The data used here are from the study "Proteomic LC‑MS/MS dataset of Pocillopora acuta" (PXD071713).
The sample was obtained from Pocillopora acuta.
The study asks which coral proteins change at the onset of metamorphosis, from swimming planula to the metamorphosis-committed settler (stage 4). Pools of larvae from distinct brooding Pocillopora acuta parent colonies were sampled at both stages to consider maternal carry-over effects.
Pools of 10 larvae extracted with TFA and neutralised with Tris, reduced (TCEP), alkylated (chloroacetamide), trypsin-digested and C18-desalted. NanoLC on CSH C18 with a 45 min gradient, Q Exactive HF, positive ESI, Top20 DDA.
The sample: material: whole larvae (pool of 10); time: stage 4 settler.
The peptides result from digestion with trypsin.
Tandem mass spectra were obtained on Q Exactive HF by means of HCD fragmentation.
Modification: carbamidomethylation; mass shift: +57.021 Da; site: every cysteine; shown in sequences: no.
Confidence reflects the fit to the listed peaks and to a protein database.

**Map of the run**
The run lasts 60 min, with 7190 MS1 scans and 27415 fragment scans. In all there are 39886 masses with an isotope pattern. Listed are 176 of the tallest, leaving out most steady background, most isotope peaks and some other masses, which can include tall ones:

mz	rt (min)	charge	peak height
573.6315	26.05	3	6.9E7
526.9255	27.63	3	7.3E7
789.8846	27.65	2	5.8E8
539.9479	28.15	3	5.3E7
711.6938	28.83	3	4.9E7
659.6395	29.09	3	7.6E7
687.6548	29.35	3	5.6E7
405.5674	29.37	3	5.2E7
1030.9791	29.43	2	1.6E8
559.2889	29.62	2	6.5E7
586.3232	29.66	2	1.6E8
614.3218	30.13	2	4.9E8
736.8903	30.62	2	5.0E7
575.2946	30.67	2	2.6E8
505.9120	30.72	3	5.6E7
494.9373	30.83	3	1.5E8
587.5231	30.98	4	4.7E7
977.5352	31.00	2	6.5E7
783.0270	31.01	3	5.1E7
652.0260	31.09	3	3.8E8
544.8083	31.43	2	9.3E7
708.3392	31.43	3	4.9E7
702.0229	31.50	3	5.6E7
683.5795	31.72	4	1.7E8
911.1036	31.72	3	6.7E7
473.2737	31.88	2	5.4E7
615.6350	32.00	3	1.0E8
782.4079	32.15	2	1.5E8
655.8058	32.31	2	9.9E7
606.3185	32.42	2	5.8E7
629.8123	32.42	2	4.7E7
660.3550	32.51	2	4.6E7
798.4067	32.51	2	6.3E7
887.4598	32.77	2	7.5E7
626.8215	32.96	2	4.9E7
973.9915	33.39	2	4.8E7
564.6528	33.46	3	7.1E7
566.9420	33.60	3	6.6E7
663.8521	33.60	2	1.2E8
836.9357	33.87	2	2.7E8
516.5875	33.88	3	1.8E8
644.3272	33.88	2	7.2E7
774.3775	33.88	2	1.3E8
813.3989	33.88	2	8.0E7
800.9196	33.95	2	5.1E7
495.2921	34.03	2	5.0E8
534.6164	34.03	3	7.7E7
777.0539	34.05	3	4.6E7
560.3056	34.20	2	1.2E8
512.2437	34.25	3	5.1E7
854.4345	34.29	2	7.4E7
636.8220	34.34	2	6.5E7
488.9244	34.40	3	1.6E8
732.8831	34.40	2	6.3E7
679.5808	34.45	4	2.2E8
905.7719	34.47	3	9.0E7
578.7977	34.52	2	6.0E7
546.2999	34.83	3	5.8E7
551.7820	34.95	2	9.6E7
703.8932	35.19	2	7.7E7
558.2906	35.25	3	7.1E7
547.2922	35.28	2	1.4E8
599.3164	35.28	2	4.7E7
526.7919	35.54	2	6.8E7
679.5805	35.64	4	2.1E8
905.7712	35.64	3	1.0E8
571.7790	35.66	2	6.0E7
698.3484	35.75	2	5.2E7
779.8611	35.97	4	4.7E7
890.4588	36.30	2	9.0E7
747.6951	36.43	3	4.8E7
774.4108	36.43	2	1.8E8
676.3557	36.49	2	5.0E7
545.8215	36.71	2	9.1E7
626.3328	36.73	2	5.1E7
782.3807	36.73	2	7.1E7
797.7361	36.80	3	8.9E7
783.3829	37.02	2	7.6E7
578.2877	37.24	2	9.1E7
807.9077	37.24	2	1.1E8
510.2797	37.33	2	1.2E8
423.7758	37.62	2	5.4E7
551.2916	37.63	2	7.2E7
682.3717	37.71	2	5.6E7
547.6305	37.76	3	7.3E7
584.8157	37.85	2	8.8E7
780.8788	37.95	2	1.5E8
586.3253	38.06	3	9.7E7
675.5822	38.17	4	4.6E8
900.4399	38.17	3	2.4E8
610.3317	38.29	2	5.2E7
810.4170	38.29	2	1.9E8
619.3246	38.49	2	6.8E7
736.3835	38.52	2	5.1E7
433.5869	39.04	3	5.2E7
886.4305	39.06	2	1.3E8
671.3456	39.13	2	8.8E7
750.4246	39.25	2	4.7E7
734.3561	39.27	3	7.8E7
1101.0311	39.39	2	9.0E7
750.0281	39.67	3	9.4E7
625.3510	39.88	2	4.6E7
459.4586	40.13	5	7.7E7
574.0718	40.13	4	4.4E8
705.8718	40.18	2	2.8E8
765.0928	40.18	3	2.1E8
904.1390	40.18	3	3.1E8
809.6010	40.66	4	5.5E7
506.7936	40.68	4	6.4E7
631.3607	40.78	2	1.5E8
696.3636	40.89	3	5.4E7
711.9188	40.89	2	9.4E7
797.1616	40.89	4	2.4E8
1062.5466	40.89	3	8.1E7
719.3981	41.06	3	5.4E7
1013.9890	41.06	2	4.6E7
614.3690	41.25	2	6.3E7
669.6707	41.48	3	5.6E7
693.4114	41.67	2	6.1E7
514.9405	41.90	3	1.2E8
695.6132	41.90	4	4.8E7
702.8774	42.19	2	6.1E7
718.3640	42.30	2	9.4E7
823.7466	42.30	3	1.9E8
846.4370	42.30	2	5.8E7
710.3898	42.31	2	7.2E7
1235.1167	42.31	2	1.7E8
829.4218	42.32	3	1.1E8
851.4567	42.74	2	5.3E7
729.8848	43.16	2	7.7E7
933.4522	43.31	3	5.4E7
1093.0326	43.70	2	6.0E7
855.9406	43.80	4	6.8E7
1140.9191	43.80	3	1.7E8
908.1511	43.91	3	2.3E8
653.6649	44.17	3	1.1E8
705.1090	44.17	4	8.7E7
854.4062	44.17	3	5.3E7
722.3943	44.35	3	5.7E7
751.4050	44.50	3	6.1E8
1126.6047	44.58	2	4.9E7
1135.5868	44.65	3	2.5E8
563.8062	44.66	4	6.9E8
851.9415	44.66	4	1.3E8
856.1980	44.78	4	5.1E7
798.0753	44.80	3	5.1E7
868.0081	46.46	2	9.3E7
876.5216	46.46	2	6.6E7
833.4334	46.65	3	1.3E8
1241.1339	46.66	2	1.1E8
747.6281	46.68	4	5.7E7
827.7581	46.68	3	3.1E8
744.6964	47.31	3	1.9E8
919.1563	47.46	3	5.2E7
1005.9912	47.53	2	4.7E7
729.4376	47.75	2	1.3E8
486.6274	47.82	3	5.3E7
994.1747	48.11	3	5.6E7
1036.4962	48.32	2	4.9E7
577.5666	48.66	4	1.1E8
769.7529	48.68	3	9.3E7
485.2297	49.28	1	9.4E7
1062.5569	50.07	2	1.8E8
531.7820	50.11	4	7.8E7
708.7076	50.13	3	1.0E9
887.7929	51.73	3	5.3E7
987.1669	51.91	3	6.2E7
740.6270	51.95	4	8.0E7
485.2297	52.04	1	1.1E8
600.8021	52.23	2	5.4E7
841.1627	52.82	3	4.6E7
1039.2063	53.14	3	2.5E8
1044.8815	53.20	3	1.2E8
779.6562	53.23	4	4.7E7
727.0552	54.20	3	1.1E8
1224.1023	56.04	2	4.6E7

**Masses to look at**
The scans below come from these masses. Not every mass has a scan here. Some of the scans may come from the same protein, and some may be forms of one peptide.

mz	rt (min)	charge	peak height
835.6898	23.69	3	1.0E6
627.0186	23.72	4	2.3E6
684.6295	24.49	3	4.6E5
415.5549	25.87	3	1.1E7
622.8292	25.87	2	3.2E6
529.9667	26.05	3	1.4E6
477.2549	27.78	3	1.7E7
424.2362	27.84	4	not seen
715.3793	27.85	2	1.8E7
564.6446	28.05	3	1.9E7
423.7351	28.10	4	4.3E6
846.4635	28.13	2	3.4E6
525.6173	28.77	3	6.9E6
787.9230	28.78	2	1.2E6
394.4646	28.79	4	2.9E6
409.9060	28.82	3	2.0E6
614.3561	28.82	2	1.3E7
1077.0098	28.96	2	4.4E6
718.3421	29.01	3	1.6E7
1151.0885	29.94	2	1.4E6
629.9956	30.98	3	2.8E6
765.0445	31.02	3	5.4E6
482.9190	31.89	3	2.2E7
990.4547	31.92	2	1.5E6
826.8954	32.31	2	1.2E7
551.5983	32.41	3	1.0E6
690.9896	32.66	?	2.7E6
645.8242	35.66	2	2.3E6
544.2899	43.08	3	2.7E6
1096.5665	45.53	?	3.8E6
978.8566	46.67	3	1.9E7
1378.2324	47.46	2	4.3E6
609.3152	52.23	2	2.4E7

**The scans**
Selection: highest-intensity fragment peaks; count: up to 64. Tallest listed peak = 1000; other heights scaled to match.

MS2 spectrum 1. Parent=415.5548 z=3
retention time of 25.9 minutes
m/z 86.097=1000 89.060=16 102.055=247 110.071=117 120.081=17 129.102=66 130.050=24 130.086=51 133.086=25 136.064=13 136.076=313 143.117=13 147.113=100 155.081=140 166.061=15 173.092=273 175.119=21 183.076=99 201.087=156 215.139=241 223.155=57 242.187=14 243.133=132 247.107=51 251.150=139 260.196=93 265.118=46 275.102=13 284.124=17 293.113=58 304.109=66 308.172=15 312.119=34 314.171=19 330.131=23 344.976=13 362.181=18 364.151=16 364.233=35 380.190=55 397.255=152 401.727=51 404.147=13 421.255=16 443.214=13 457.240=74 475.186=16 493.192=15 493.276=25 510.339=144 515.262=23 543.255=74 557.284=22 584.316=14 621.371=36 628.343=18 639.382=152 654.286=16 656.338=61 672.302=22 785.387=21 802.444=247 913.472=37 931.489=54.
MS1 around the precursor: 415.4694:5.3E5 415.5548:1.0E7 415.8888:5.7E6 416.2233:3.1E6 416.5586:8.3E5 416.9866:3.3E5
Likeliest peptide: IEAEYEIHIK (0.99)
Ions assigned:
* 86.097 = immonium L/I
* 136.076 = immonium Y
* 173.092 = int(EA-CO)
* 802.444 = y6
* 102.055 = immonium E
* 215.139 = a2
* 201.087 = int(EA)
* 397.255 = y3
* 639.382 = y5
* 510.339 = y4
* 251.150 = int(IH)
* 243.133 = b2
* 110.071 = immonium H
* 147.113 = y1
* 183.076 = int(EA-H2O)
* 260.196 = y2
* 543.255 = int(YEIH)
* 457.240 = y7-H2O++
* 129.102 = y1-H2O
* 293.113 = int(EY)
* 223.155 = int(IH-CO)
* 380.190 = int(EIH)
* 931.489 = y7
* 401.727 = y6++
* 130.086 = y1-NH3
* 265.118 = int(EY-CO)
* 913.472 = y7-H2O
* 621.371 = y5-H2O
* 364.233 = int(IHI)
* 312.119 = int(EAE-H2O)
* 493.276 = int(EIHI)
* 330.131 = int(EAE)
* 557.284 = y9-H2O++
* 314.171 = b3
* 362.181 = int(EIH-H2O)
* 364.151 = int(AEY)
* 493.192 = int(EAEY)
* 242.187 = y2-H2O
* 443.214 = b4
* 275.102 = int(EY-H2O)

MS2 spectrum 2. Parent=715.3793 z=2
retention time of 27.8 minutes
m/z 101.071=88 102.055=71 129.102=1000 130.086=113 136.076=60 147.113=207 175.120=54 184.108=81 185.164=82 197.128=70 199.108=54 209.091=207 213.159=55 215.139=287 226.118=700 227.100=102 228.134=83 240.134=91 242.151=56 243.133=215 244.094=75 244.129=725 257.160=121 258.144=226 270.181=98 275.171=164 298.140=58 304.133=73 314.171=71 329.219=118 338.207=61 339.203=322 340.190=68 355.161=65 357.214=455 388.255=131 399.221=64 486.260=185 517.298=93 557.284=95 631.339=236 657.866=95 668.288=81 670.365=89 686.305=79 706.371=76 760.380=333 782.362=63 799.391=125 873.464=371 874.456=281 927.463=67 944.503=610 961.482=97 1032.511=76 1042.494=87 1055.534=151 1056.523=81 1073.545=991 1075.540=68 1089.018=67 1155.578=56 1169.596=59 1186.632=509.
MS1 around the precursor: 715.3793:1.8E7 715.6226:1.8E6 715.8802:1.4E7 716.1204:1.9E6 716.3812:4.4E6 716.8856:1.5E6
Likeliest peptide: DKIEALENELQK (0.99)
Ions assigned:
* 129.102 = y1-H2O
* 1073.545 = y9
* 244.129 = b2
* 226.118 = b2-H2O
* 944.503 = y8
* 1186.632 = y10
* 357.214 = b3
* 873.464 = y7
* 760.380 = y6
* 339.203 = b3-H2O
* 215.139 = int(IE-CO)
* 631.339 = y5
* 258.144 = y2-NH3
* 243.133 = int(IE)
* 147.113 = y1
* 486.260 = b4
* 275.171 = y2
* 1055.534 = y9-H2O
* 388.255 = y3
* 257.160 = y2-H2O
* 329.219 = a3
* 130.086 = y1-NH3
* 227.100 = b2-NH3
* 657.866 = y11++
* 517.298 = y4
* 101.071 = immonium Q
* 1042.494 = b9
* 1056.523 = y9-NH3
* 706.371 = prec-H2O++
* 244.094 = int(EN)
* 314.171 = int(IEA)
* 102.055 = immonium E
* 340.190 = b3-NH3
* 1169.596 = y10-NH3
* 1155.578 = b10
* 242.151 = int(LQ)

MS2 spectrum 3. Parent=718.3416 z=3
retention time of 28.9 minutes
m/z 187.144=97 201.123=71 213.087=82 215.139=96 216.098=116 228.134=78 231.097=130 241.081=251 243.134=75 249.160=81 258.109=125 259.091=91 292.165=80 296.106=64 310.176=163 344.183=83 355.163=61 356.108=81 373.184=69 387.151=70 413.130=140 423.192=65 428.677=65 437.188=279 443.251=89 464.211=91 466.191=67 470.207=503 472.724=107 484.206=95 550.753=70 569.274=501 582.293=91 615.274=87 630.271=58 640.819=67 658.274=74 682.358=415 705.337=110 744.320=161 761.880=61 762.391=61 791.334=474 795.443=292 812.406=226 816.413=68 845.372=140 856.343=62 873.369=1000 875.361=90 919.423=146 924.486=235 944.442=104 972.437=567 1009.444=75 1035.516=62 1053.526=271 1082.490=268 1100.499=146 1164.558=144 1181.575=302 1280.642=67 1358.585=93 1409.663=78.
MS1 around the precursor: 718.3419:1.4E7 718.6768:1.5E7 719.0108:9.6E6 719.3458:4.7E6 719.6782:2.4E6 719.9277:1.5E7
Likeliest peptide: SQERENEVQEELLVCYK (0.99)
Ions assigned:
* 873.369 = b7
* 972.437 = b8
* 470.207 = y3
* 569.274 = y4
* 682.358 = y5
* 1181.575 = y9
* 795.443 = y6
* 437.188 = b7++
* 1053.526 = y8
* 1082.490 = b9-H2O
* 241.081 = int(EE-H2O)
* 924.486 = y7
* 310.176 = y2
* 744.320 = b6
* 1100.499 = b9
* 1164.558 = y9-NH3
* 845.372 = a7
* 231.097 = int(EE-CO)
* 258.109 = int(QE)
* 216.098 = b2
* 944.442 = a8
* 215.139 = int(EL-CO)
* 1358.585 = b11
* 259.091 = int(EE)
* 582.293 = y9-H2O++
* 615.274 = b10++
* 292.165 = y2-H2O
* 228.134 = int(VQ)
* 243.134 = int(EL)
* 387.151 = int(QEE)
* 550.753 = b9++
* 1280.642 = y10
* 428.677 = b7-NH3++
* 1035.516 = y8-H2O
* 856.343 = b7-NH3

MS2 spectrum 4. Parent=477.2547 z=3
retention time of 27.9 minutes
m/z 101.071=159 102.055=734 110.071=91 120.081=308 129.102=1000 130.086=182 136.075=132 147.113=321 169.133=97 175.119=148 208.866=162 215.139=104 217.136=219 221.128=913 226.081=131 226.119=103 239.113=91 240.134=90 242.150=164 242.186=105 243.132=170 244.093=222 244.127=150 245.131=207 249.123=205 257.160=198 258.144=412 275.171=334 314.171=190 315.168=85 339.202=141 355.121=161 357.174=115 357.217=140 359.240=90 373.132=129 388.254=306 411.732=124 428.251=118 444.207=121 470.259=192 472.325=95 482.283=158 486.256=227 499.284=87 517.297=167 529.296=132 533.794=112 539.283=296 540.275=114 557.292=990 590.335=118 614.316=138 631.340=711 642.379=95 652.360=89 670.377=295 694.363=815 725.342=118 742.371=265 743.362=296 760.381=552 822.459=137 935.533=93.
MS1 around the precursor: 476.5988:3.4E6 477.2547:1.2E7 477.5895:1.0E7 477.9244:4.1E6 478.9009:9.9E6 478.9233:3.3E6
The same neutral mass as scan 2, at another charge and at about the same time. Shared peaks include that scan's b2, b4, y1, y2, y3, y4, y5 and y6.
Likeliest peptide: DKIEALENELQK (0.99)
Ions assigned:
* 129.102 = y1-H2O
* 557.292 = b5
* 102.055 = immonium E
* 631.340 = y5
* 760.381 = y6
* 258.144 = y2-NH3
* 275.171 = y2
* 147.113 = y1
* 388.254 = y3
* 539.283 = b5-H2O
* 743.362 = y6-NH3
* 670.377 = b6
* 742.371 = y6-H2O
* 486.256 = b4
* 244.093 = int(EN)
* 257.160 = y2-H2O
* 314.171 = int(IEA)
* 130.086 = y1-NH3
* 243.132 = int(IE)
* 517.297 = y4
* 242.150 = int(LQ)
* 355.121 = int(ENE-H2O)
* 101.071 = immonium Q
* 244.127 = b2
* 339.202 = b3-H2O
* 614.316 = y5-NH3
* 529.296 = a5
* 226.081 = int(EN-H2O)
* 373.132 = int(ENE)
* 357.174 = int(LEN)
* 242.186 = int(KI)
* 215.139 = int(IE-CO)
* 226.119 = b2-H2O
* 642.379 = a6
* 652.360 = b6-H2O
* 499.284 = y4-H2O

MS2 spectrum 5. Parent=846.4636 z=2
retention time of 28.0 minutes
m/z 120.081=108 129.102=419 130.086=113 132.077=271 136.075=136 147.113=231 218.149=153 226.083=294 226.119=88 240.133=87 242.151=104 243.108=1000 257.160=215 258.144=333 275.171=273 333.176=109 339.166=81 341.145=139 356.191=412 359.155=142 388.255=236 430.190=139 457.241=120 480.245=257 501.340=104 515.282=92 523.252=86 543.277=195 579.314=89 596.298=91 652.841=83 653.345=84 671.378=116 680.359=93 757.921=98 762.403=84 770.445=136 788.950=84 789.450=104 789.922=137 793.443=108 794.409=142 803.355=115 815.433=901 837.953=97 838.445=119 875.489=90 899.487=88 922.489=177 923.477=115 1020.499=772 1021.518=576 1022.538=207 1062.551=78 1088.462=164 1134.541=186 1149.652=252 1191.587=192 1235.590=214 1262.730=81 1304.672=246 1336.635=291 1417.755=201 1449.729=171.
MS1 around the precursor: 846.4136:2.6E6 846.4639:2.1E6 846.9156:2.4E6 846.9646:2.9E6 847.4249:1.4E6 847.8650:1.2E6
Likeliest peptide: DKDALKVEYEIIQK (0.99)
Ions assigned:
* 129.102 = y1-H2O
* 258.144 = y2-NH3
* 275.171 = y2
* 1149.652 = y9
* 1304.672 = b11
* 388.255 = y3
* 147.113 = y1
* 257.160 = y2-H2O
* 1417.755 = b12
* 543.277 = b5
* 1191.587 = b10
* 922.489 = y7
* 359.155 = b3
* 341.145 = b3-H2O
* 430.190 = b4
* 136.075 = immonium Y
* 770.445 = b7
* 671.378 = b6
* 130.086 = y1-NH3
* 793.443 = y6
* 501.340 = y4
* 789.450 = y13++ isotope
* 837.953 = prec-NH3++
* 515.282 = a5
* 596.298 = b10++
* 899.487 = b8
* 226.119 = b2-H2O
* 653.345 = b11++ isotope
* 788.950 = y13++
* 652.841 = b11++
* 1262.730 = y10
* 1062.551 = b9
Probably co-isolated: NQLTTNPENTVFDAK (2+), giving y2 218.149, b2 243.108, y3 333.176, b3 356.191, b4 457.241, y4 480.245, y5 579.314, y6 680.359, y7 794.409, y9 1020.499, y10 1134.541, y11 1235.590, y12 1336.635, y13 1449.729

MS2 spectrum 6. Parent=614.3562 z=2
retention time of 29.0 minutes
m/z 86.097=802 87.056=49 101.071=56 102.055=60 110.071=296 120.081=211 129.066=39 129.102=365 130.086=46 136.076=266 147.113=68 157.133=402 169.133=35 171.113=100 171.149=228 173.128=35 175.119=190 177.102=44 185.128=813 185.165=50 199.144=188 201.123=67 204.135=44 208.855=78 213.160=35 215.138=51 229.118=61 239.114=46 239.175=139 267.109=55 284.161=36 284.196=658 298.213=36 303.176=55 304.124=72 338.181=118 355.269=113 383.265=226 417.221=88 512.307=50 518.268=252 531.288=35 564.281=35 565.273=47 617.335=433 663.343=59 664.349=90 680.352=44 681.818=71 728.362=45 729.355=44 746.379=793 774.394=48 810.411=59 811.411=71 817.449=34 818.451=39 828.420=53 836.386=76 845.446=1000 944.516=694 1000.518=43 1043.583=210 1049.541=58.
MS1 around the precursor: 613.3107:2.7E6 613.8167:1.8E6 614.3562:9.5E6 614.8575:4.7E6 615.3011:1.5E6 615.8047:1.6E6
Likeliest peptide: ALVVVEVTNQR (0.99)
Ions assigned:
* 845.446 = y7
* 185.128 = b2
* 86.097 = immonium L/I
* 746.379 = y6
* 944.516 = y8
* 284.196 = b3
* 617.335 = y5
* 157.133 = a2
* 518.268 = y4
* 171.149 = int(VV-CO)
* 383.265 = b4
* 1043.583 = y9
* 175.119 = y1
* 199.144 = int(VV)
* 355.269 = a4
* 417.221 = y3
* 201.123 = int(VT)
* 229.118 = int(VE)
* 102.055 = immonium E
* 101.071 = immonium Q
* 303.176 = y2
* 828.420 = y7-NH3
* 185.165 = int(LV-CO)
* 87.056 = immonium N
* 728.362 = y6-H2O
* 729.355 = y6-NH3
* 298.213 = int(VVV)
* 213.160 = int(LV)
* 173.128 = int(VT-CO)

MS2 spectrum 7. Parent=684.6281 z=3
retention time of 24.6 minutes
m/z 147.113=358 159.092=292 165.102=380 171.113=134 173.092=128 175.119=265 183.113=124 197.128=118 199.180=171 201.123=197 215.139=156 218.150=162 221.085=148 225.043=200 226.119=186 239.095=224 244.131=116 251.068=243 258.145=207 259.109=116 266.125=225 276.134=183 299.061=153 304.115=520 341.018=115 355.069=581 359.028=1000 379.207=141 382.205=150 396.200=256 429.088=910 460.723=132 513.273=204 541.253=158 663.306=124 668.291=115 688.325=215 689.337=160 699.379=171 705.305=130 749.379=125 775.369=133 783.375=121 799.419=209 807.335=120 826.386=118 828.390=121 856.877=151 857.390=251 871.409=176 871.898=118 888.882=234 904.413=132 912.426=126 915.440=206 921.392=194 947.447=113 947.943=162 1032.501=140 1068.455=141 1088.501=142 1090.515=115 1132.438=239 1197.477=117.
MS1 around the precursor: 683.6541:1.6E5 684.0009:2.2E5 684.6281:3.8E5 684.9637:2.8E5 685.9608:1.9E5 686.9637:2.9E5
Likeliest peptide: FQHQIHEFTDM[Oxidation]CWEK (0.90)
Ions assigned:
* 147.113 = y1
* 159.092 = immonium W
* 396.200 = b6++
* 1132.438 = y8
* 888.882 = b13++
* 258.145 = y2-H2O
* 276.134 = b2
* 541.253 = b4
* 460.723 = b7++
* 705.305 = y5-CH4SO
* 259.109 = b2-NH3

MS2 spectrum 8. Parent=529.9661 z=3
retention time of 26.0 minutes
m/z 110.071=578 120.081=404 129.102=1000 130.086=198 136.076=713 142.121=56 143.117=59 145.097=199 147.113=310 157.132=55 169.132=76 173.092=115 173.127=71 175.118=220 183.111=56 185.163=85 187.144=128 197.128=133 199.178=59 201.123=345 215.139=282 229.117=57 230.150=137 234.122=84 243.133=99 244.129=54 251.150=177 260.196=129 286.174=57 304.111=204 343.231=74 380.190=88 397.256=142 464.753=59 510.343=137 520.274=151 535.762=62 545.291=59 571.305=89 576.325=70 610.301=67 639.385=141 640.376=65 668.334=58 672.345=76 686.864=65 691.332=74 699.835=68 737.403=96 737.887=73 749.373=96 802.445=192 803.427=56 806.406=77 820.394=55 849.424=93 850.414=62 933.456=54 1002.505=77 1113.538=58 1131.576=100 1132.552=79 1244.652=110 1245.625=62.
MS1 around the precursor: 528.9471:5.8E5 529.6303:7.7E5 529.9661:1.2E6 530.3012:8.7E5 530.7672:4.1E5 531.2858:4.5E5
Likeliest peptide: ITKIEAEYEIHIK isolated at M+1 (0.99)
Ions assigned:
* 129.102 = y1-H2O
* 136.076 = immonium Y
* 110.071 = immonium H
* 147.113 = y1
* 215.139 = b2
* 130.086 = y1-NH3
* 802.445 = y6
* 397.256 = y3
* 639.385 = y5
* 510.343 = y4
* 197.128 = b2-H2O
* 260.196 = y2
* 187.144 = a2
* 1244.652 = y10
* 1131.576 = y9
* 737.403 = y12++
* 380.190 = int(EIH)
* 343.231 = b3
* 686.864 = y11++
* 1113.538 = y9-H2O

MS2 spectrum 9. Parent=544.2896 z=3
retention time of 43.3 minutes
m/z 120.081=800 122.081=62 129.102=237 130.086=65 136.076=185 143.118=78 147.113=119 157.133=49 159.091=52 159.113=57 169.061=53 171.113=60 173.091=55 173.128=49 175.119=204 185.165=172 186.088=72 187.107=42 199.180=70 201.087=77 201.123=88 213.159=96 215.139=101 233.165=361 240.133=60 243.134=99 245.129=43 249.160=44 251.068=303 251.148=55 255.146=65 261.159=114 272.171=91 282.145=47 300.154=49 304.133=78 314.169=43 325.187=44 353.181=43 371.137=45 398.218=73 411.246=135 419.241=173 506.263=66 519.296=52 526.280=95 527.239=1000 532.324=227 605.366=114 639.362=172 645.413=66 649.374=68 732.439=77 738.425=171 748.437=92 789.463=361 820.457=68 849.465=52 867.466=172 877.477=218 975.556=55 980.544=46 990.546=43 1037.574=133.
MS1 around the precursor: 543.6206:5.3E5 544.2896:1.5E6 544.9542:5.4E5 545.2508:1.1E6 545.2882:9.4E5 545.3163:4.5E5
Likeliest peptide: GPSRQTSSPITSRTR (0.55) / another sequence or form (0.45)
Ions assigned:
* 175.119 = y1
* 526.280 = b5
* 398.218 = b4
* 506.263 = b10++
* 251.148 = y4-H2O++
* 519.296 = y4
* 314.169 = b6++
Probably co-isolated: FLEAMGLEVLDHVR (3+), giving b2 261.159, y3 411.246, y5 639.362, y6 738.425, y7 867.466, y9 1037.574

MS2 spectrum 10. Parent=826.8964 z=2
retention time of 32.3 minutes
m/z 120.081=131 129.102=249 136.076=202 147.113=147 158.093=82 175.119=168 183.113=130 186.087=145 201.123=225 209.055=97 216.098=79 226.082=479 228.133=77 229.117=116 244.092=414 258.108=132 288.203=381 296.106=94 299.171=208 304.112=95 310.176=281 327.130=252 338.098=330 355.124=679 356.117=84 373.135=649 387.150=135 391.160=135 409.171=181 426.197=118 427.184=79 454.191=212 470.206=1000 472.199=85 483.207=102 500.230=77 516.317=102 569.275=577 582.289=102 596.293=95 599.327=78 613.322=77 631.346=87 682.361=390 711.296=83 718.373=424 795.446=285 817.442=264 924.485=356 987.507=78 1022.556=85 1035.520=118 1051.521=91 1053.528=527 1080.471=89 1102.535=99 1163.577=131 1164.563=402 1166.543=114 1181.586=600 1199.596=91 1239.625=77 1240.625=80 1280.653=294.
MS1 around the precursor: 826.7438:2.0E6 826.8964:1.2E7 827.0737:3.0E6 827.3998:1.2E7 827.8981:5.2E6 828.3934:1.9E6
Relative to scan 3, the neutral mass is about 500.22 Da lighter. The peaks in common include that scan's y3, y4, y5, y6, y7, y8, y9 and y10. Shifted by that mass: that scan's b6 to 244.092 (b2 here), b7 to 373.135 (b3 here).
Likeliest peptide: ENEVQEELLVCYK (0.99)
Ions assigned:
* 470.206 = y3
* 355.124 = b3-H2O
* 373.135 = b3
* 1181.586 = y9
* 569.275 = y4
* 1053.528 = y8
* 226.082 = b2-H2O
* 244.092 = b2
* 1164.563 = y9-NH3
* 682.361 = y5
* 924.485 = y7
* 1280.653 = y10
* 795.446 = y6
* 310.176 = y2
* 129.102 = y1-H2O
* 201.123 = int(EV-CO)
* 454.191 = b4-H2O
* 136.076 = immonium Y
* 147.113 = y1
* 387.150 = int(QEE)
* 258.108 = int(QE)
* 1163.577 = y9-H2O
* 1035.520 = y8-H2O
* 229.117 = int(EV)
* 582.289 = y9-H2O++
* 472.199 = b4
* 711.296 = b6-H2O
* 216.098 = a2
* 228.133 = int(VQ)

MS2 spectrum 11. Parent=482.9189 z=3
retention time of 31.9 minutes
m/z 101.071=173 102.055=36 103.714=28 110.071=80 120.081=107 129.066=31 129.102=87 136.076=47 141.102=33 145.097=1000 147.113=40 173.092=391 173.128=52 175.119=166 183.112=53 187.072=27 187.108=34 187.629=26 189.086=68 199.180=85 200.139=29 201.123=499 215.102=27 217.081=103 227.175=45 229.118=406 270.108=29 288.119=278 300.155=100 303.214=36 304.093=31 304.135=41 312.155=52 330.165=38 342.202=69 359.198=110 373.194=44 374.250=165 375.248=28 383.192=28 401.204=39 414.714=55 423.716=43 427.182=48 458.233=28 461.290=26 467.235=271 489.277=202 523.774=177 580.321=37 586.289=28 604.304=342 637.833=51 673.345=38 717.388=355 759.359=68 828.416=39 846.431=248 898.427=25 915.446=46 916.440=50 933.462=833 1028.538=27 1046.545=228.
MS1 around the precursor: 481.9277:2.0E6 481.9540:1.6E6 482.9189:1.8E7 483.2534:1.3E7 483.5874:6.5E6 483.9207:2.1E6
Likeliest peptide: TADLLSELDDAKR (0.99)
Ions assigned:
* 145.097 = a2
* 933.462 = y8
* 201.123 = int(LS)
* 229.118 = int(DL)
* 173.092 = b2
* 717.388 = y6
* 604.304 = y5
* 288.119 = b3
* 467.235 = y8++
* 846.431 = y7
* 1046.545 = y9
* 489.277 = y4
* 523.774 = y9++
* 175.119 = y1
* 374.250 = y3
* 359.198 = y6++
* 217.081 = int(SE)
* 300.155 = int(ADL)
* 199.180 = int(LL-CO)
* 342.202 = int(DLL)
* 189.086 = int(SE-CO)
* 414.714 = y7-H2O++
* 183.112 = int(LS-H2O)
* 173.128 = int(LS-CO)
* 312.155 = int(LSE-H2O)
* 637.833 = y11++
* 916.440 = y8-NH3
* 915.446 = y8-H2O
* 227.175 = int(LL)
* 423.716 = y7++
* 828.416 = y7-H2O
* 401.204 = b4
* 330.165 = int(LSE)
* 673.345 = y12++
* 580.321 = y10++
* 303.214 = y2
* 102.055 = immonium E
* 200.139 = int(AK)
* 270.108 = b3-H2O
* 458.233 = y8-H2O++
* 383.192 = b4-H2O
* 586.289 = y5-H2O
* 187.072 = int(AD)
* 1028.538 = y9-H2O
* 187.629 = y3++

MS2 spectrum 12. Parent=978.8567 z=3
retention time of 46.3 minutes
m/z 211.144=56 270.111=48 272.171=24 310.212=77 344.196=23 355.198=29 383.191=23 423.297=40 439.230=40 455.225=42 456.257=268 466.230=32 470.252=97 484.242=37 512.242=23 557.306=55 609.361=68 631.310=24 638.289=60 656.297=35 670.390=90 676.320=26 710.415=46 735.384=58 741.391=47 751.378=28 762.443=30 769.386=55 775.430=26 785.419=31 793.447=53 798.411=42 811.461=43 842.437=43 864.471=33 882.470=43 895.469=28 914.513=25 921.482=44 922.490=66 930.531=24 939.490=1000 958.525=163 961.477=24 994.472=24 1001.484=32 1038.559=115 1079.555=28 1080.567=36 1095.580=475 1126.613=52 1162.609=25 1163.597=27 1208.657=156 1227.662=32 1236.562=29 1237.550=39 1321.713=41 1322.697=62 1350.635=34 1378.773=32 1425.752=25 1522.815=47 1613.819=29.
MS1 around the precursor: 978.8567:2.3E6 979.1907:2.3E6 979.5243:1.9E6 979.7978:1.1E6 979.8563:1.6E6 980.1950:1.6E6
Likeliest peptide: unassigned

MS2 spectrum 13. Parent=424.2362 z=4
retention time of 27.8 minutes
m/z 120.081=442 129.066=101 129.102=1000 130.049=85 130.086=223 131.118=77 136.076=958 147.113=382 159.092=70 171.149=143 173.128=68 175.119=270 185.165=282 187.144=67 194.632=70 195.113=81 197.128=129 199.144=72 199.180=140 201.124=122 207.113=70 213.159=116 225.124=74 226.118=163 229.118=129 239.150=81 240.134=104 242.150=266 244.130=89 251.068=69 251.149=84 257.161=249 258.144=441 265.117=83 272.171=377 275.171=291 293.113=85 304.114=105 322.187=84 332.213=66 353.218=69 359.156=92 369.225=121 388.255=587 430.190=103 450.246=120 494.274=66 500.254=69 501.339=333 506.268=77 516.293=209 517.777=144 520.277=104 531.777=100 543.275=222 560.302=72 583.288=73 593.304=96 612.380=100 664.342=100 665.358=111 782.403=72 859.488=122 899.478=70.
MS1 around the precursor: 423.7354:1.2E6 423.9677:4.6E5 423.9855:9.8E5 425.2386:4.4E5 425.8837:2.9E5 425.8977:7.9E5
Likeliest peptide: DKDALKVEYEIIQK isolated at M+2 (0.99)
Ions assigned:
* 129.102 = y1-H2O
* 136.076 = immonium Y
* 388.255 = y3
* 258.144 = y2-NH3
* 147.113 = y1
* 501.339 = y4
* 275.171 = y2
* 257.161 = y2-H2O
* 130.086 = y1-NH3
* 543.275 = b5
* 226.118 = b2-H2O
* 450.246 = b8++
* 520.277 = int(KVEY)
* 430.190 = b4
* 531.777 = b9++
* 359.156 = b3
* 244.130 = b2
* 899.478 = b8
* 194.632 = y3++

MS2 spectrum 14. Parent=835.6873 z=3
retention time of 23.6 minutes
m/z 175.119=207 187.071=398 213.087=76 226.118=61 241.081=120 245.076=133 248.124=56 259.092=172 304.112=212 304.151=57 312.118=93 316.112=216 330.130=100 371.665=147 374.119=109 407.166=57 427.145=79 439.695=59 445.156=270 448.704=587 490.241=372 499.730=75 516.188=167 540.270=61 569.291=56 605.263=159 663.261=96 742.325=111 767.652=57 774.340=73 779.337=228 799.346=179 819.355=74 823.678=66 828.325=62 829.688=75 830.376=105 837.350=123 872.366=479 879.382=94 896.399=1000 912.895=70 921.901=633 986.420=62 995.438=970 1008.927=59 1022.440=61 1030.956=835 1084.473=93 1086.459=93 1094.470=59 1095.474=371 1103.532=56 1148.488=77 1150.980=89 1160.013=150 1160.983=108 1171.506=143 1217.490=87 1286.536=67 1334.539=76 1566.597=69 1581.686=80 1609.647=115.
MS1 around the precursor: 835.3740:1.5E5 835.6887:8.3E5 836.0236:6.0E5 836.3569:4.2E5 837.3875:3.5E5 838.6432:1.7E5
Likeliest peptide: ADEEAFVADRDDSSTPGHDWER (0.99)
Ions assigned:
* 896.399 = y7
* 995.438 = y17++
* 1030.956 = y18++
* 921.901 = y16++
* 448.704 = y7++
* 872.366 = y15++
* 187.071 = b2
* 490.241 = y3
* 1095.474 = y19++
* 445.156 = b4
* 779.337 = y13++
* 316.112 = b3
* 175.119 = y1
* 799.346 = y6
* 259.092 = int(EE)
* 516.188 = b5
* 605.263 = y4
* 1160.013 = y20++
* 371.665 = y5++
* 1171.506 = y10
* 245.076 = int(DE)
* 241.081 = int(EE-H2O)
* 1609.647 = b15
* 742.325 = y5
* 374.119 = int(DEE)
* 330.130 = int(EEA)
* 663.261 = b6
* 879.382 = y7-NH3
* 1084.473 = y9
* 1086.459 = y19-H2O++
* 312.118 = int(EEA-H2O)
* 1150.980 = y20-H2O++
* 1217.490 = y21++
* 427.145 = b4-H2O
* 1334.539 = b12
* 829.688 = prec-H2O+++
* 912.895 = y16-H2O++
* 1286.536 = y11
* 986.420 = y17-H2O++
* 828.325 = y14-NH3++
* 1022.440 = y18-NH3++
* 439.695 = y7-H2O++
* 407.166 = int(PGHD)

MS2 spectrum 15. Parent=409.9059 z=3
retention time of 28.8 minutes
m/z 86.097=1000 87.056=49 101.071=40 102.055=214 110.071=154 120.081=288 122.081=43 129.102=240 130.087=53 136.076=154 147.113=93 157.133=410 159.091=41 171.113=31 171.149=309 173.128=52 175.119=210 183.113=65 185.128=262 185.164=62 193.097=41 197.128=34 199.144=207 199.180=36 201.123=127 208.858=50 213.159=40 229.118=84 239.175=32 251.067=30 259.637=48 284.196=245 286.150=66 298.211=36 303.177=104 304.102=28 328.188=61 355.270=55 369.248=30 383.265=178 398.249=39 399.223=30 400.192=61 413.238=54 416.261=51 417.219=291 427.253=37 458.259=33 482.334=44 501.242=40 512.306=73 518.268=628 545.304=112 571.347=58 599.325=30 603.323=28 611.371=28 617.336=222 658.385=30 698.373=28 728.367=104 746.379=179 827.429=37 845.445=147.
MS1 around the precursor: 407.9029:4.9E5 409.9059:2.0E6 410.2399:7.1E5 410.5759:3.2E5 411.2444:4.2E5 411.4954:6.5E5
The same neutral mass as scan 6, at another charge and at about the same time. Shared peaks include scan 6's b4, y1, y2, y3, y4, y5, y6 and y7.
Likeliest peptide: ALVVVEVTNQR (0.99)
Ions assigned:
* 86.097 = immonium L/I
* 518.268 = y4
* 157.133 = a2
* 171.149 = int(VV-CO)
* 417.219 = y3
* 185.128 = b2
* 284.196 = b3
* 617.336 = y5
* 102.055 = immonium E
* 175.119 = y1
* 199.144 = int(VV)
* 746.379 = y6
* 383.265 = b4
* 845.445 = y7
* 201.123 = int(VT)
* 303.177 = y2
* 728.367 = y6-H2O
* 229.118 = int(VE)
* 286.150 = y2-NH3
* 183.113 = int(VT-H2O)
* 185.164 = int(LV-CO)
* 400.192 = y3-NH3
* 328.188 = int(VVE)
* 355.270 = a4
* 173.128 = int(VT-CO)
* 87.056 = immonium N
* 259.637 = y4++
* 482.334 = b5
* 213.159 = int(LV)
* 501.242 = y4-NH3
* 101.071 = immonium Q
* 827.429 = y7-H2O
* 427.253 = int(VVVE)
* 298.211 = int(VVV)
* 599.325 = y5-H2O
* 611.371 = b6

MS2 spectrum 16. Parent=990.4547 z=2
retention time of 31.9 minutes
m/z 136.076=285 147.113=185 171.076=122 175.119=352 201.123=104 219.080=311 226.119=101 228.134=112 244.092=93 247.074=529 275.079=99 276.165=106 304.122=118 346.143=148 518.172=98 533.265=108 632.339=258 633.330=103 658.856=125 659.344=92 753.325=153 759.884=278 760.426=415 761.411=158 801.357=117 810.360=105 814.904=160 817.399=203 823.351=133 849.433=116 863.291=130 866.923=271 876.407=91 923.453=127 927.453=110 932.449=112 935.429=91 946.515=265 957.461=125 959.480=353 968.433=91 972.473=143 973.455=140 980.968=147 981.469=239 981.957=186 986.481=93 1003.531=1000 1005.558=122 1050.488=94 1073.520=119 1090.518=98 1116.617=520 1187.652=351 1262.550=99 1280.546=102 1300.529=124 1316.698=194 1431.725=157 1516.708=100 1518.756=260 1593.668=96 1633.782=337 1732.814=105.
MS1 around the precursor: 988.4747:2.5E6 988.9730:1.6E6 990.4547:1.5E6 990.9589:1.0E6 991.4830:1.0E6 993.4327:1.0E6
Likeliest peptide: DMVDSDEALGWKNEITR isolated at M+1 (0.90)
Ions assigned:
* 1003.531 = y8
* 247.074 = b2
* 1116.617 = y9
* 760.426 = y6
* 175.119 = y1
* 1187.652 = y10
* 1633.782 = y14
* 219.080 = a2
* 759.884 = y13++
* 866.923 = y15++
* 946.515 = y7
* 1518.756 = y13
* 632.339 = y5
* 981.469 = prec-H2O++ isotope
* 817.399 = y14++
* 1316.698 = y11
* 1431.725 = y12
* 346.143 = b3
* 980.968 = prec-H2O++
* 923.453 = y16-H2O++
* 658.856 = y11++
* 932.449 = y16++
* 276.165 = y2
* 244.092 = int(NE)

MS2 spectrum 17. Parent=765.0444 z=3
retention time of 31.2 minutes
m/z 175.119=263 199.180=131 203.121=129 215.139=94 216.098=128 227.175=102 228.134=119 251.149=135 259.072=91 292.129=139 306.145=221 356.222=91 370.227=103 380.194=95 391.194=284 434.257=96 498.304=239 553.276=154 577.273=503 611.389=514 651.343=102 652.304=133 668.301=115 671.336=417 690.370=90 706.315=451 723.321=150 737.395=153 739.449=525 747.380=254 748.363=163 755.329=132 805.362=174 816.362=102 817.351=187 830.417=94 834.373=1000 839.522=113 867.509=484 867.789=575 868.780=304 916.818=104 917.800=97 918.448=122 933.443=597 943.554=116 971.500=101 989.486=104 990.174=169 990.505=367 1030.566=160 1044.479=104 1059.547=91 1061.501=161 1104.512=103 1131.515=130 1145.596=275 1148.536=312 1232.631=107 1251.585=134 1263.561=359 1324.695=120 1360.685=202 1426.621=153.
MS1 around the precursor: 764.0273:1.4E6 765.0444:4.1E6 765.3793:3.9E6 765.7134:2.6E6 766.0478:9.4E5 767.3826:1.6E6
Likeliest peptide: LREVLQQYDSQVQEWSER (0.99)
Ions assigned:
* 834.373 = y6
* 933.443 = y7
* 739.449 = b6
* 611.389 = b5
* 577.273 = y4
* 867.509 = b7
* 706.315 = y5
* 1263.561 = y10
* 1148.536 = y9
* 391.194 = y3
* 1145.596 = b9
* 175.119 = y1
* 498.304 = b4
* 1360.685 = b11
* 817.351 = y6-NH3
* 1061.501 = y8
* 1030.566 = b8
* 1426.621 = y11
* 292.129 = int(QY)
* 1131.515 = y9-NH3
* 216.098 = int(SQ)
* 228.134 = int(QV)
* 1232.631 = b10
* 1044.479 = y8-NH3
* 370.227 = b6++
* 816.362 = y6-H2O
* 434.257 = b7++

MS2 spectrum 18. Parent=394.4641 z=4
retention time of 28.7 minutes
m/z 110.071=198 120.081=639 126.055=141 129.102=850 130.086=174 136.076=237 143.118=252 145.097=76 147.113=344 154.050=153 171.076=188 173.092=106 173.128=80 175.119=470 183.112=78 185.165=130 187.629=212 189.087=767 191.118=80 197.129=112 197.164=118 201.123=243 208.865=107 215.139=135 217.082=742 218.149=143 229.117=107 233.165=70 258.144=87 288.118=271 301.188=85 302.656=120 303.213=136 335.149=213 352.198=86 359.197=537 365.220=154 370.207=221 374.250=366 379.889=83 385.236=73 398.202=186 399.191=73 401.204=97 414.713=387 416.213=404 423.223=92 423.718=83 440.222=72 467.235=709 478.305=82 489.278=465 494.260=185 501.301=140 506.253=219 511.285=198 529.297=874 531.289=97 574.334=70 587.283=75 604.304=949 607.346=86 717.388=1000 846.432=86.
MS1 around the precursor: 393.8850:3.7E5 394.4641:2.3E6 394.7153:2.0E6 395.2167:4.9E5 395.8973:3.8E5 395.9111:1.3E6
Relative to scan 11, the neutral mass is about 128.09 Da heavier. Recurring here: that scan's y3++, y4, y5, y6, y6++, y7, y7++ and y8++. Shifted by that mass: scan 11's b2 to 301.188 (b3 here), b3 to 416.213 (b4 here), b4 to 529.297 (b5 here).
Likeliest peptide: KTADLLSELDDAKR (0.99)
Ions assigned:
* 717.388 = y6
* 604.304 = y5
* 529.297 = b5
* 189.087 = int(SE-CO)
* 217.082 = int(SE)
* 467.235 = y8++
* 359.197 = y6++
* 175.119 = y1
* 489.278 = y4
* 416.213 = b4
* 414.713 = y7-H2O++
* 374.250 = y3
* 288.118 = int(TAD)
* 201.123 = int(LS)
* 187.629 = y3++
* 511.285 = b5-H2O
* 398.202 = b4-H2O
* 501.301 = a5
* 303.213 = y2
* 302.656 = y5++
* 229.117 = int(DL)
* 173.092 = int(TA)
* 401.204 = int(TADL)
* 846.432 = y7
* 301.188 = b3
* 423.718 = y7++
* 173.128 = int(LS-CO)
* 183.112 = int(LS-H2O)
* 145.097 = int(TA-CO)
* 587.283 = y5-NH3
* 399.191 = b4-NH3

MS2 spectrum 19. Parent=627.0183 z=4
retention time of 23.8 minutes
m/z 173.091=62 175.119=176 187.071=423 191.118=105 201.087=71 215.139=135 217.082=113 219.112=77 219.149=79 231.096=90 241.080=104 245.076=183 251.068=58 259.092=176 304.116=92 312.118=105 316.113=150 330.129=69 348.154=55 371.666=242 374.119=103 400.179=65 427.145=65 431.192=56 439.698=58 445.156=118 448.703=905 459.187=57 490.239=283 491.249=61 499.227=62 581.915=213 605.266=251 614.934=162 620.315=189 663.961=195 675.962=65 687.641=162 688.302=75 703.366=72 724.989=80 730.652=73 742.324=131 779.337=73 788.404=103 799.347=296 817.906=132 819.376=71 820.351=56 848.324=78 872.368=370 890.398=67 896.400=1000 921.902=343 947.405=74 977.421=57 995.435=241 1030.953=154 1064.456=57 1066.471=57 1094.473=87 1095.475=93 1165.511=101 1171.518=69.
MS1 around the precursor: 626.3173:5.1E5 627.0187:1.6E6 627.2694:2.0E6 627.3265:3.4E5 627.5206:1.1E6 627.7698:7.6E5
Same neutral mass as scan 14, in a different charge state and at about the same time. The peaks in common include that scan's y7++, y10, y13++, y15++, y16++, y17++, y18++ and y19++.
Likeliest peptide: ADEEAFVADRDDSSTPGHDWER (0.99)
Ions assigned:
* 896.400 = y7
* 448.703 = y7++
* 187.071 = b2
* 872.368 = y15++
* 921.902 = y16++
* 799.347 = y6
* 490.239 = y3
* 605.266 = y4
* 371.666 = y5++
* 995.435 = y17++
* 581.915 = y15+++
* 663.961 = y17+++
* 245.076 = int(DE)
* 175.119 = y1
* 259.092 = int(EE)
* 614.934 = y16+++
* 687.641 = y18+++
* 1030.953 = y18++
* 316.113 = b3
* 742.324 = y5
* 445.156 = b4
* 217.082 = int(DE-CO)
* 191.118 = int(AF-CO)
* 312.118 = int(EEA-H2O)
* 241.080 = int(EE-H2O)
* 374.119 = int(DEE)
* 1095.475 = y19++
* 231.096 = int(EE-CO)
* 219.112 = int(AF)
* 779.337 = y13++
* 730.652 = y19+++
* 201.087 = int(EA)
* 330.129 = int(EEA)
* 1171.518 = y10
* 427.145 = b4-H2O
* 400.179 = y6++
* 173.091 = int(EA-CO)
* 499.227 = y8++
* 439.698 = y7-H2O++
* 1066.471 = y9-H2O
* 348.154 = int(EAF)

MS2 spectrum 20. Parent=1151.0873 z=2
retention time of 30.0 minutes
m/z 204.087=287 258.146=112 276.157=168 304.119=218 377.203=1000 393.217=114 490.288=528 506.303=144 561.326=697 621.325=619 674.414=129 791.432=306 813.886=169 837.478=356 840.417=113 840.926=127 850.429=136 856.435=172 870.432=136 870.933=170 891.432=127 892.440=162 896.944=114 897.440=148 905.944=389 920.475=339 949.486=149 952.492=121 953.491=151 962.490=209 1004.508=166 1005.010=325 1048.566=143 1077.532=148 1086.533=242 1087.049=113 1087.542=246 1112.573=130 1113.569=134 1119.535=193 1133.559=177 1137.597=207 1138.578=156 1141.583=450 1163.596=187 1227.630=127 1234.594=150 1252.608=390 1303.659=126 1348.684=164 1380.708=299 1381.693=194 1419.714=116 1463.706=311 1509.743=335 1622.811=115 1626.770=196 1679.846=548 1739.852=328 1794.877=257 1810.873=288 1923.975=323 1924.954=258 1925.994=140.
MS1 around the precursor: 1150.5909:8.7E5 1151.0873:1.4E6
Likeliest peptide: KYTIDGLEKDNADYIAITEK isolated at M+1 (0.99)
Ions assigned:
* 377.203 = y3
* 561.326 = y5
* 621.325 = b5
* 1679.846 = y15
* 490.288 = y4
* 1141.583 = prec-H2O++
* 1252.608 = y11
* 905.944 = b16++
* 837.478 = y7
* 920.475 = b8
* 1509.743 = y13
* 1739.852 = b15
* 1005.010 = y18++
* 1923.975 = b17
* 1463.706 = b13
* 791.432 = b7
* 1380.708 = y12
* 1810.873 = b16
* 1794.877 = y16
* 1086.533 = y19++
* 962.490 = b17++
* 1137.597 = y10
* 1626.770 = b14
* 1163.596 = b10
* 870.933 = b15++ isotope
* 813.886 = b14++
* 276.157 = y2
* 1004.508 = b18-NH3++
* 1348.684 = b12
* 953.491 = b17-H2O++
* 1234.594 = y11-H2O
* 1077.532 = b19++
* 897.440 = b16-NH3++
* 506.303 = b4
* 1048.566 = b9
* 870.432 = b15++
* 674.414 = y6
* 840.926 = y15++ isotope
* 952.492 = y8
* 1622.811 = y14
* 393.217 = b3
* 896.944 = b16-H2O++
* 840.417 = y15++
* 258.146 = y2-H2O

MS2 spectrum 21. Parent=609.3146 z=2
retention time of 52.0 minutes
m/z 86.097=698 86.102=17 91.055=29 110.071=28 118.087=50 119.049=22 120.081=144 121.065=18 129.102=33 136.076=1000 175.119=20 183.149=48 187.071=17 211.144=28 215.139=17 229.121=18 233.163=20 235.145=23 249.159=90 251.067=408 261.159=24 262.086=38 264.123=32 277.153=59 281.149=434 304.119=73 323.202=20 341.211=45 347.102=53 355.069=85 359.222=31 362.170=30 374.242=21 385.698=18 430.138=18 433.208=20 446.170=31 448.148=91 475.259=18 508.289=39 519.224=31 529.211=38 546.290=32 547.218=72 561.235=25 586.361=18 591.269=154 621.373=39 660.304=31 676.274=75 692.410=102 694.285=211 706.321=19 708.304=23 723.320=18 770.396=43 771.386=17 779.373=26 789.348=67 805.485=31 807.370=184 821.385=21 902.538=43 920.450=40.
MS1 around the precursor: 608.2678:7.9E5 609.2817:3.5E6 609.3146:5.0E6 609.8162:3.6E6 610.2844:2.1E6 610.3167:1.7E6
Likeliest peptide: no reliable match

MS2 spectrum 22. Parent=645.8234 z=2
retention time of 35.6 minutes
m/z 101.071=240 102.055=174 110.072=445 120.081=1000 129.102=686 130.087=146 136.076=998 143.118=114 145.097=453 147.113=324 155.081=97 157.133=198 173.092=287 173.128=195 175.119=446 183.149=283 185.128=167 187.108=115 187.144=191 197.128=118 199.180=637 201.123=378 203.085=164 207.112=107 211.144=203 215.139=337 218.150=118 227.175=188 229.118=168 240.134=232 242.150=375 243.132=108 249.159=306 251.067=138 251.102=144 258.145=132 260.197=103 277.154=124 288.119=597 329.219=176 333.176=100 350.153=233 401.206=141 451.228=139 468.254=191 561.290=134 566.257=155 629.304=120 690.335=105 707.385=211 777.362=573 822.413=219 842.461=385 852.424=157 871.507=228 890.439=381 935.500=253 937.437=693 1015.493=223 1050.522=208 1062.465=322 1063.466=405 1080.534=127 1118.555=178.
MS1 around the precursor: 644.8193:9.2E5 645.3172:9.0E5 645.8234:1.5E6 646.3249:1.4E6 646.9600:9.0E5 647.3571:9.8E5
Compared with scan 11, this peptide measures about 156.10 Da lighter. Shared peaks include scan 11's b2, b3 and b4. Shifted by that mass: that scan's y2 to 147.113 (y1 here), y3 to 218.150 (y2 here), y4 to 333.176 (y3 here), y6 to 561.290 (y5 here), y7 to 690.335 (y6 here).
Likeliest peptide: TADLLSELDDAK (0.99)
Ions assigned:
* 129.102 = y1-H2O
* 288.119 = b3
* 777.362 = y7
* 145.097 = a2
* 890.439 = y8
* 201.123 = y2-NH3
* 147.113 = y1
* 173.092 = b2
* 1118.555 = y10
* 102.055 = immonium E
* 130.087 = y1-NH3
* 401.206 = b4
* 561.290 = y5
* 218.150 = y2
* 690.335 = y6
* 333.176 = y3
* 155.081 = b2-H2O

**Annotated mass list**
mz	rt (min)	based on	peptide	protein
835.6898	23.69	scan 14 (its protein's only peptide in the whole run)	ADEEAFVADRDDSSTPGHDWER	Clathrin light chain (A0A3M6V3W7) (rests on one peptide)
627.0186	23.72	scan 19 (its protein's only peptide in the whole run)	ADEEAFVADRDDSSTPGHDWER	Clathrin light chain (A0A3M6V3W7) (rests on one peptide)
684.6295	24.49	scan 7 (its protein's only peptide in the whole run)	FQHQIHEFTDM[Oxidation]CWEK	Mitochondrial import inner membrane translocase subunit (A0A3M6TF84) (rests on one peptide)
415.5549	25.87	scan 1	IEAEYEIHIK	Uncharacterized protein (A0A3M6T619)
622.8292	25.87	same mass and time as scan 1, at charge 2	IEAEYEIHIK	Uncharacterized protein (A0A3M6T619)
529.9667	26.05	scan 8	ITKIEAEYEIHIK isolated at M+1	Uncharacterized protein (A0A3M6T619)
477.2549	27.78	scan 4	DKIEALENELQK	Uncharacterized protein (A0A3M6T619)
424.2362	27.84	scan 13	DKDALKVEYEIIQK isolated at M+2	Uncharacterized protein (A0A3M6T619)
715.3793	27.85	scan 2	DKIEALENELQK	Uncharacterized protein (A0A3M6T619)
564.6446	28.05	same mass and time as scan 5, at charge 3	DKDALKVEYEIIQK	Uncharacterized protein (A0A3M6T619)
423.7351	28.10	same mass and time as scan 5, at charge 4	DKDALKVEYEIIQK	Uncharacterized protein (A0A3M6T619)
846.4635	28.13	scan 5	DKDALKVEYEIIQK	Uncharacterized protein (A0A3M6T619)
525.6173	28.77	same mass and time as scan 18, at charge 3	KTADLLSELDDAKR	Uncharacterized protein (A0A3M6T619)
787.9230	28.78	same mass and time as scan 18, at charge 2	KTADLLSELDDAKR	Uncharacterized protein (A0A3M6T619)
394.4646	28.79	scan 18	KTADLLSELDDAKR	Uncharacterized protein (A0A3M6T619)
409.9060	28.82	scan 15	ALVVVEVTNQR	Uncharacterized protein (A0A3M6T619)
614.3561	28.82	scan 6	ALVVVEVTNQR	Uncharacterized protein (A0A3M6T619)
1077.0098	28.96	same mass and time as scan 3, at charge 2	SQERENEVQEELLVCYK	Uncharacterized protein (A0A3M6T619)
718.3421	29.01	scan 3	SQERENEVQEELLVCYK	Uncharacterized protein (A0A3M6T619)
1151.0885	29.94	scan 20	KYTIDGLEKDNADYIAITEK isolated at M+1	Uncharacterized protein (A0A3M6T619)
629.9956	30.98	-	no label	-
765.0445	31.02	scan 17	LREVLQQYDSQVQEWSER	Uncharacterized protein (A0A3M6T619)
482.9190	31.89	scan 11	TADLLSELDDAKR	Uncharacterized protein (A0A3M6T619)
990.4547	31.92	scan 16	DMVDSDEALGWKNEITR isolated at M+1	Uncharacterized protein (A0A3M6T619)
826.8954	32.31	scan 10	ENEVQEELLVCYK	Uncharacterized protein (A0A3M6T619)
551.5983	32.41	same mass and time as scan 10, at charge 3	ENEVQEELLVCYK	Uncharacterized protein (A0A3M6T619)
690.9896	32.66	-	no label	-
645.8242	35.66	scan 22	TADLLSELDDAK	Uncharacterized protein (A0A3M6T619)
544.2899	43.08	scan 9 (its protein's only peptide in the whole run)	GPSRQTSSPITSRTR (uncertain)	Uncharacterized protein (A0AAU9WYF6), if the peptide is right (rests on one peptide)
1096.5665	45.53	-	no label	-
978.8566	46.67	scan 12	no label	-
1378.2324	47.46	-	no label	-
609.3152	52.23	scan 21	no label	-

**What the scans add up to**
- Scans 1, 2, 3, 4, 5, 6, 8, 10, 11, 13, 15, 16, 17, 18, 20 and 22: 13 peptides of Uncharacterized protein (pdam_00001018, A0A3M6T619, Pocillopora damicornis). These scans cover residues 2104-2120, 2214-2225, 2258-2295, 2464-2491, 2493-2505, 2526-2542 and 2629-2639 of its 2782 residues.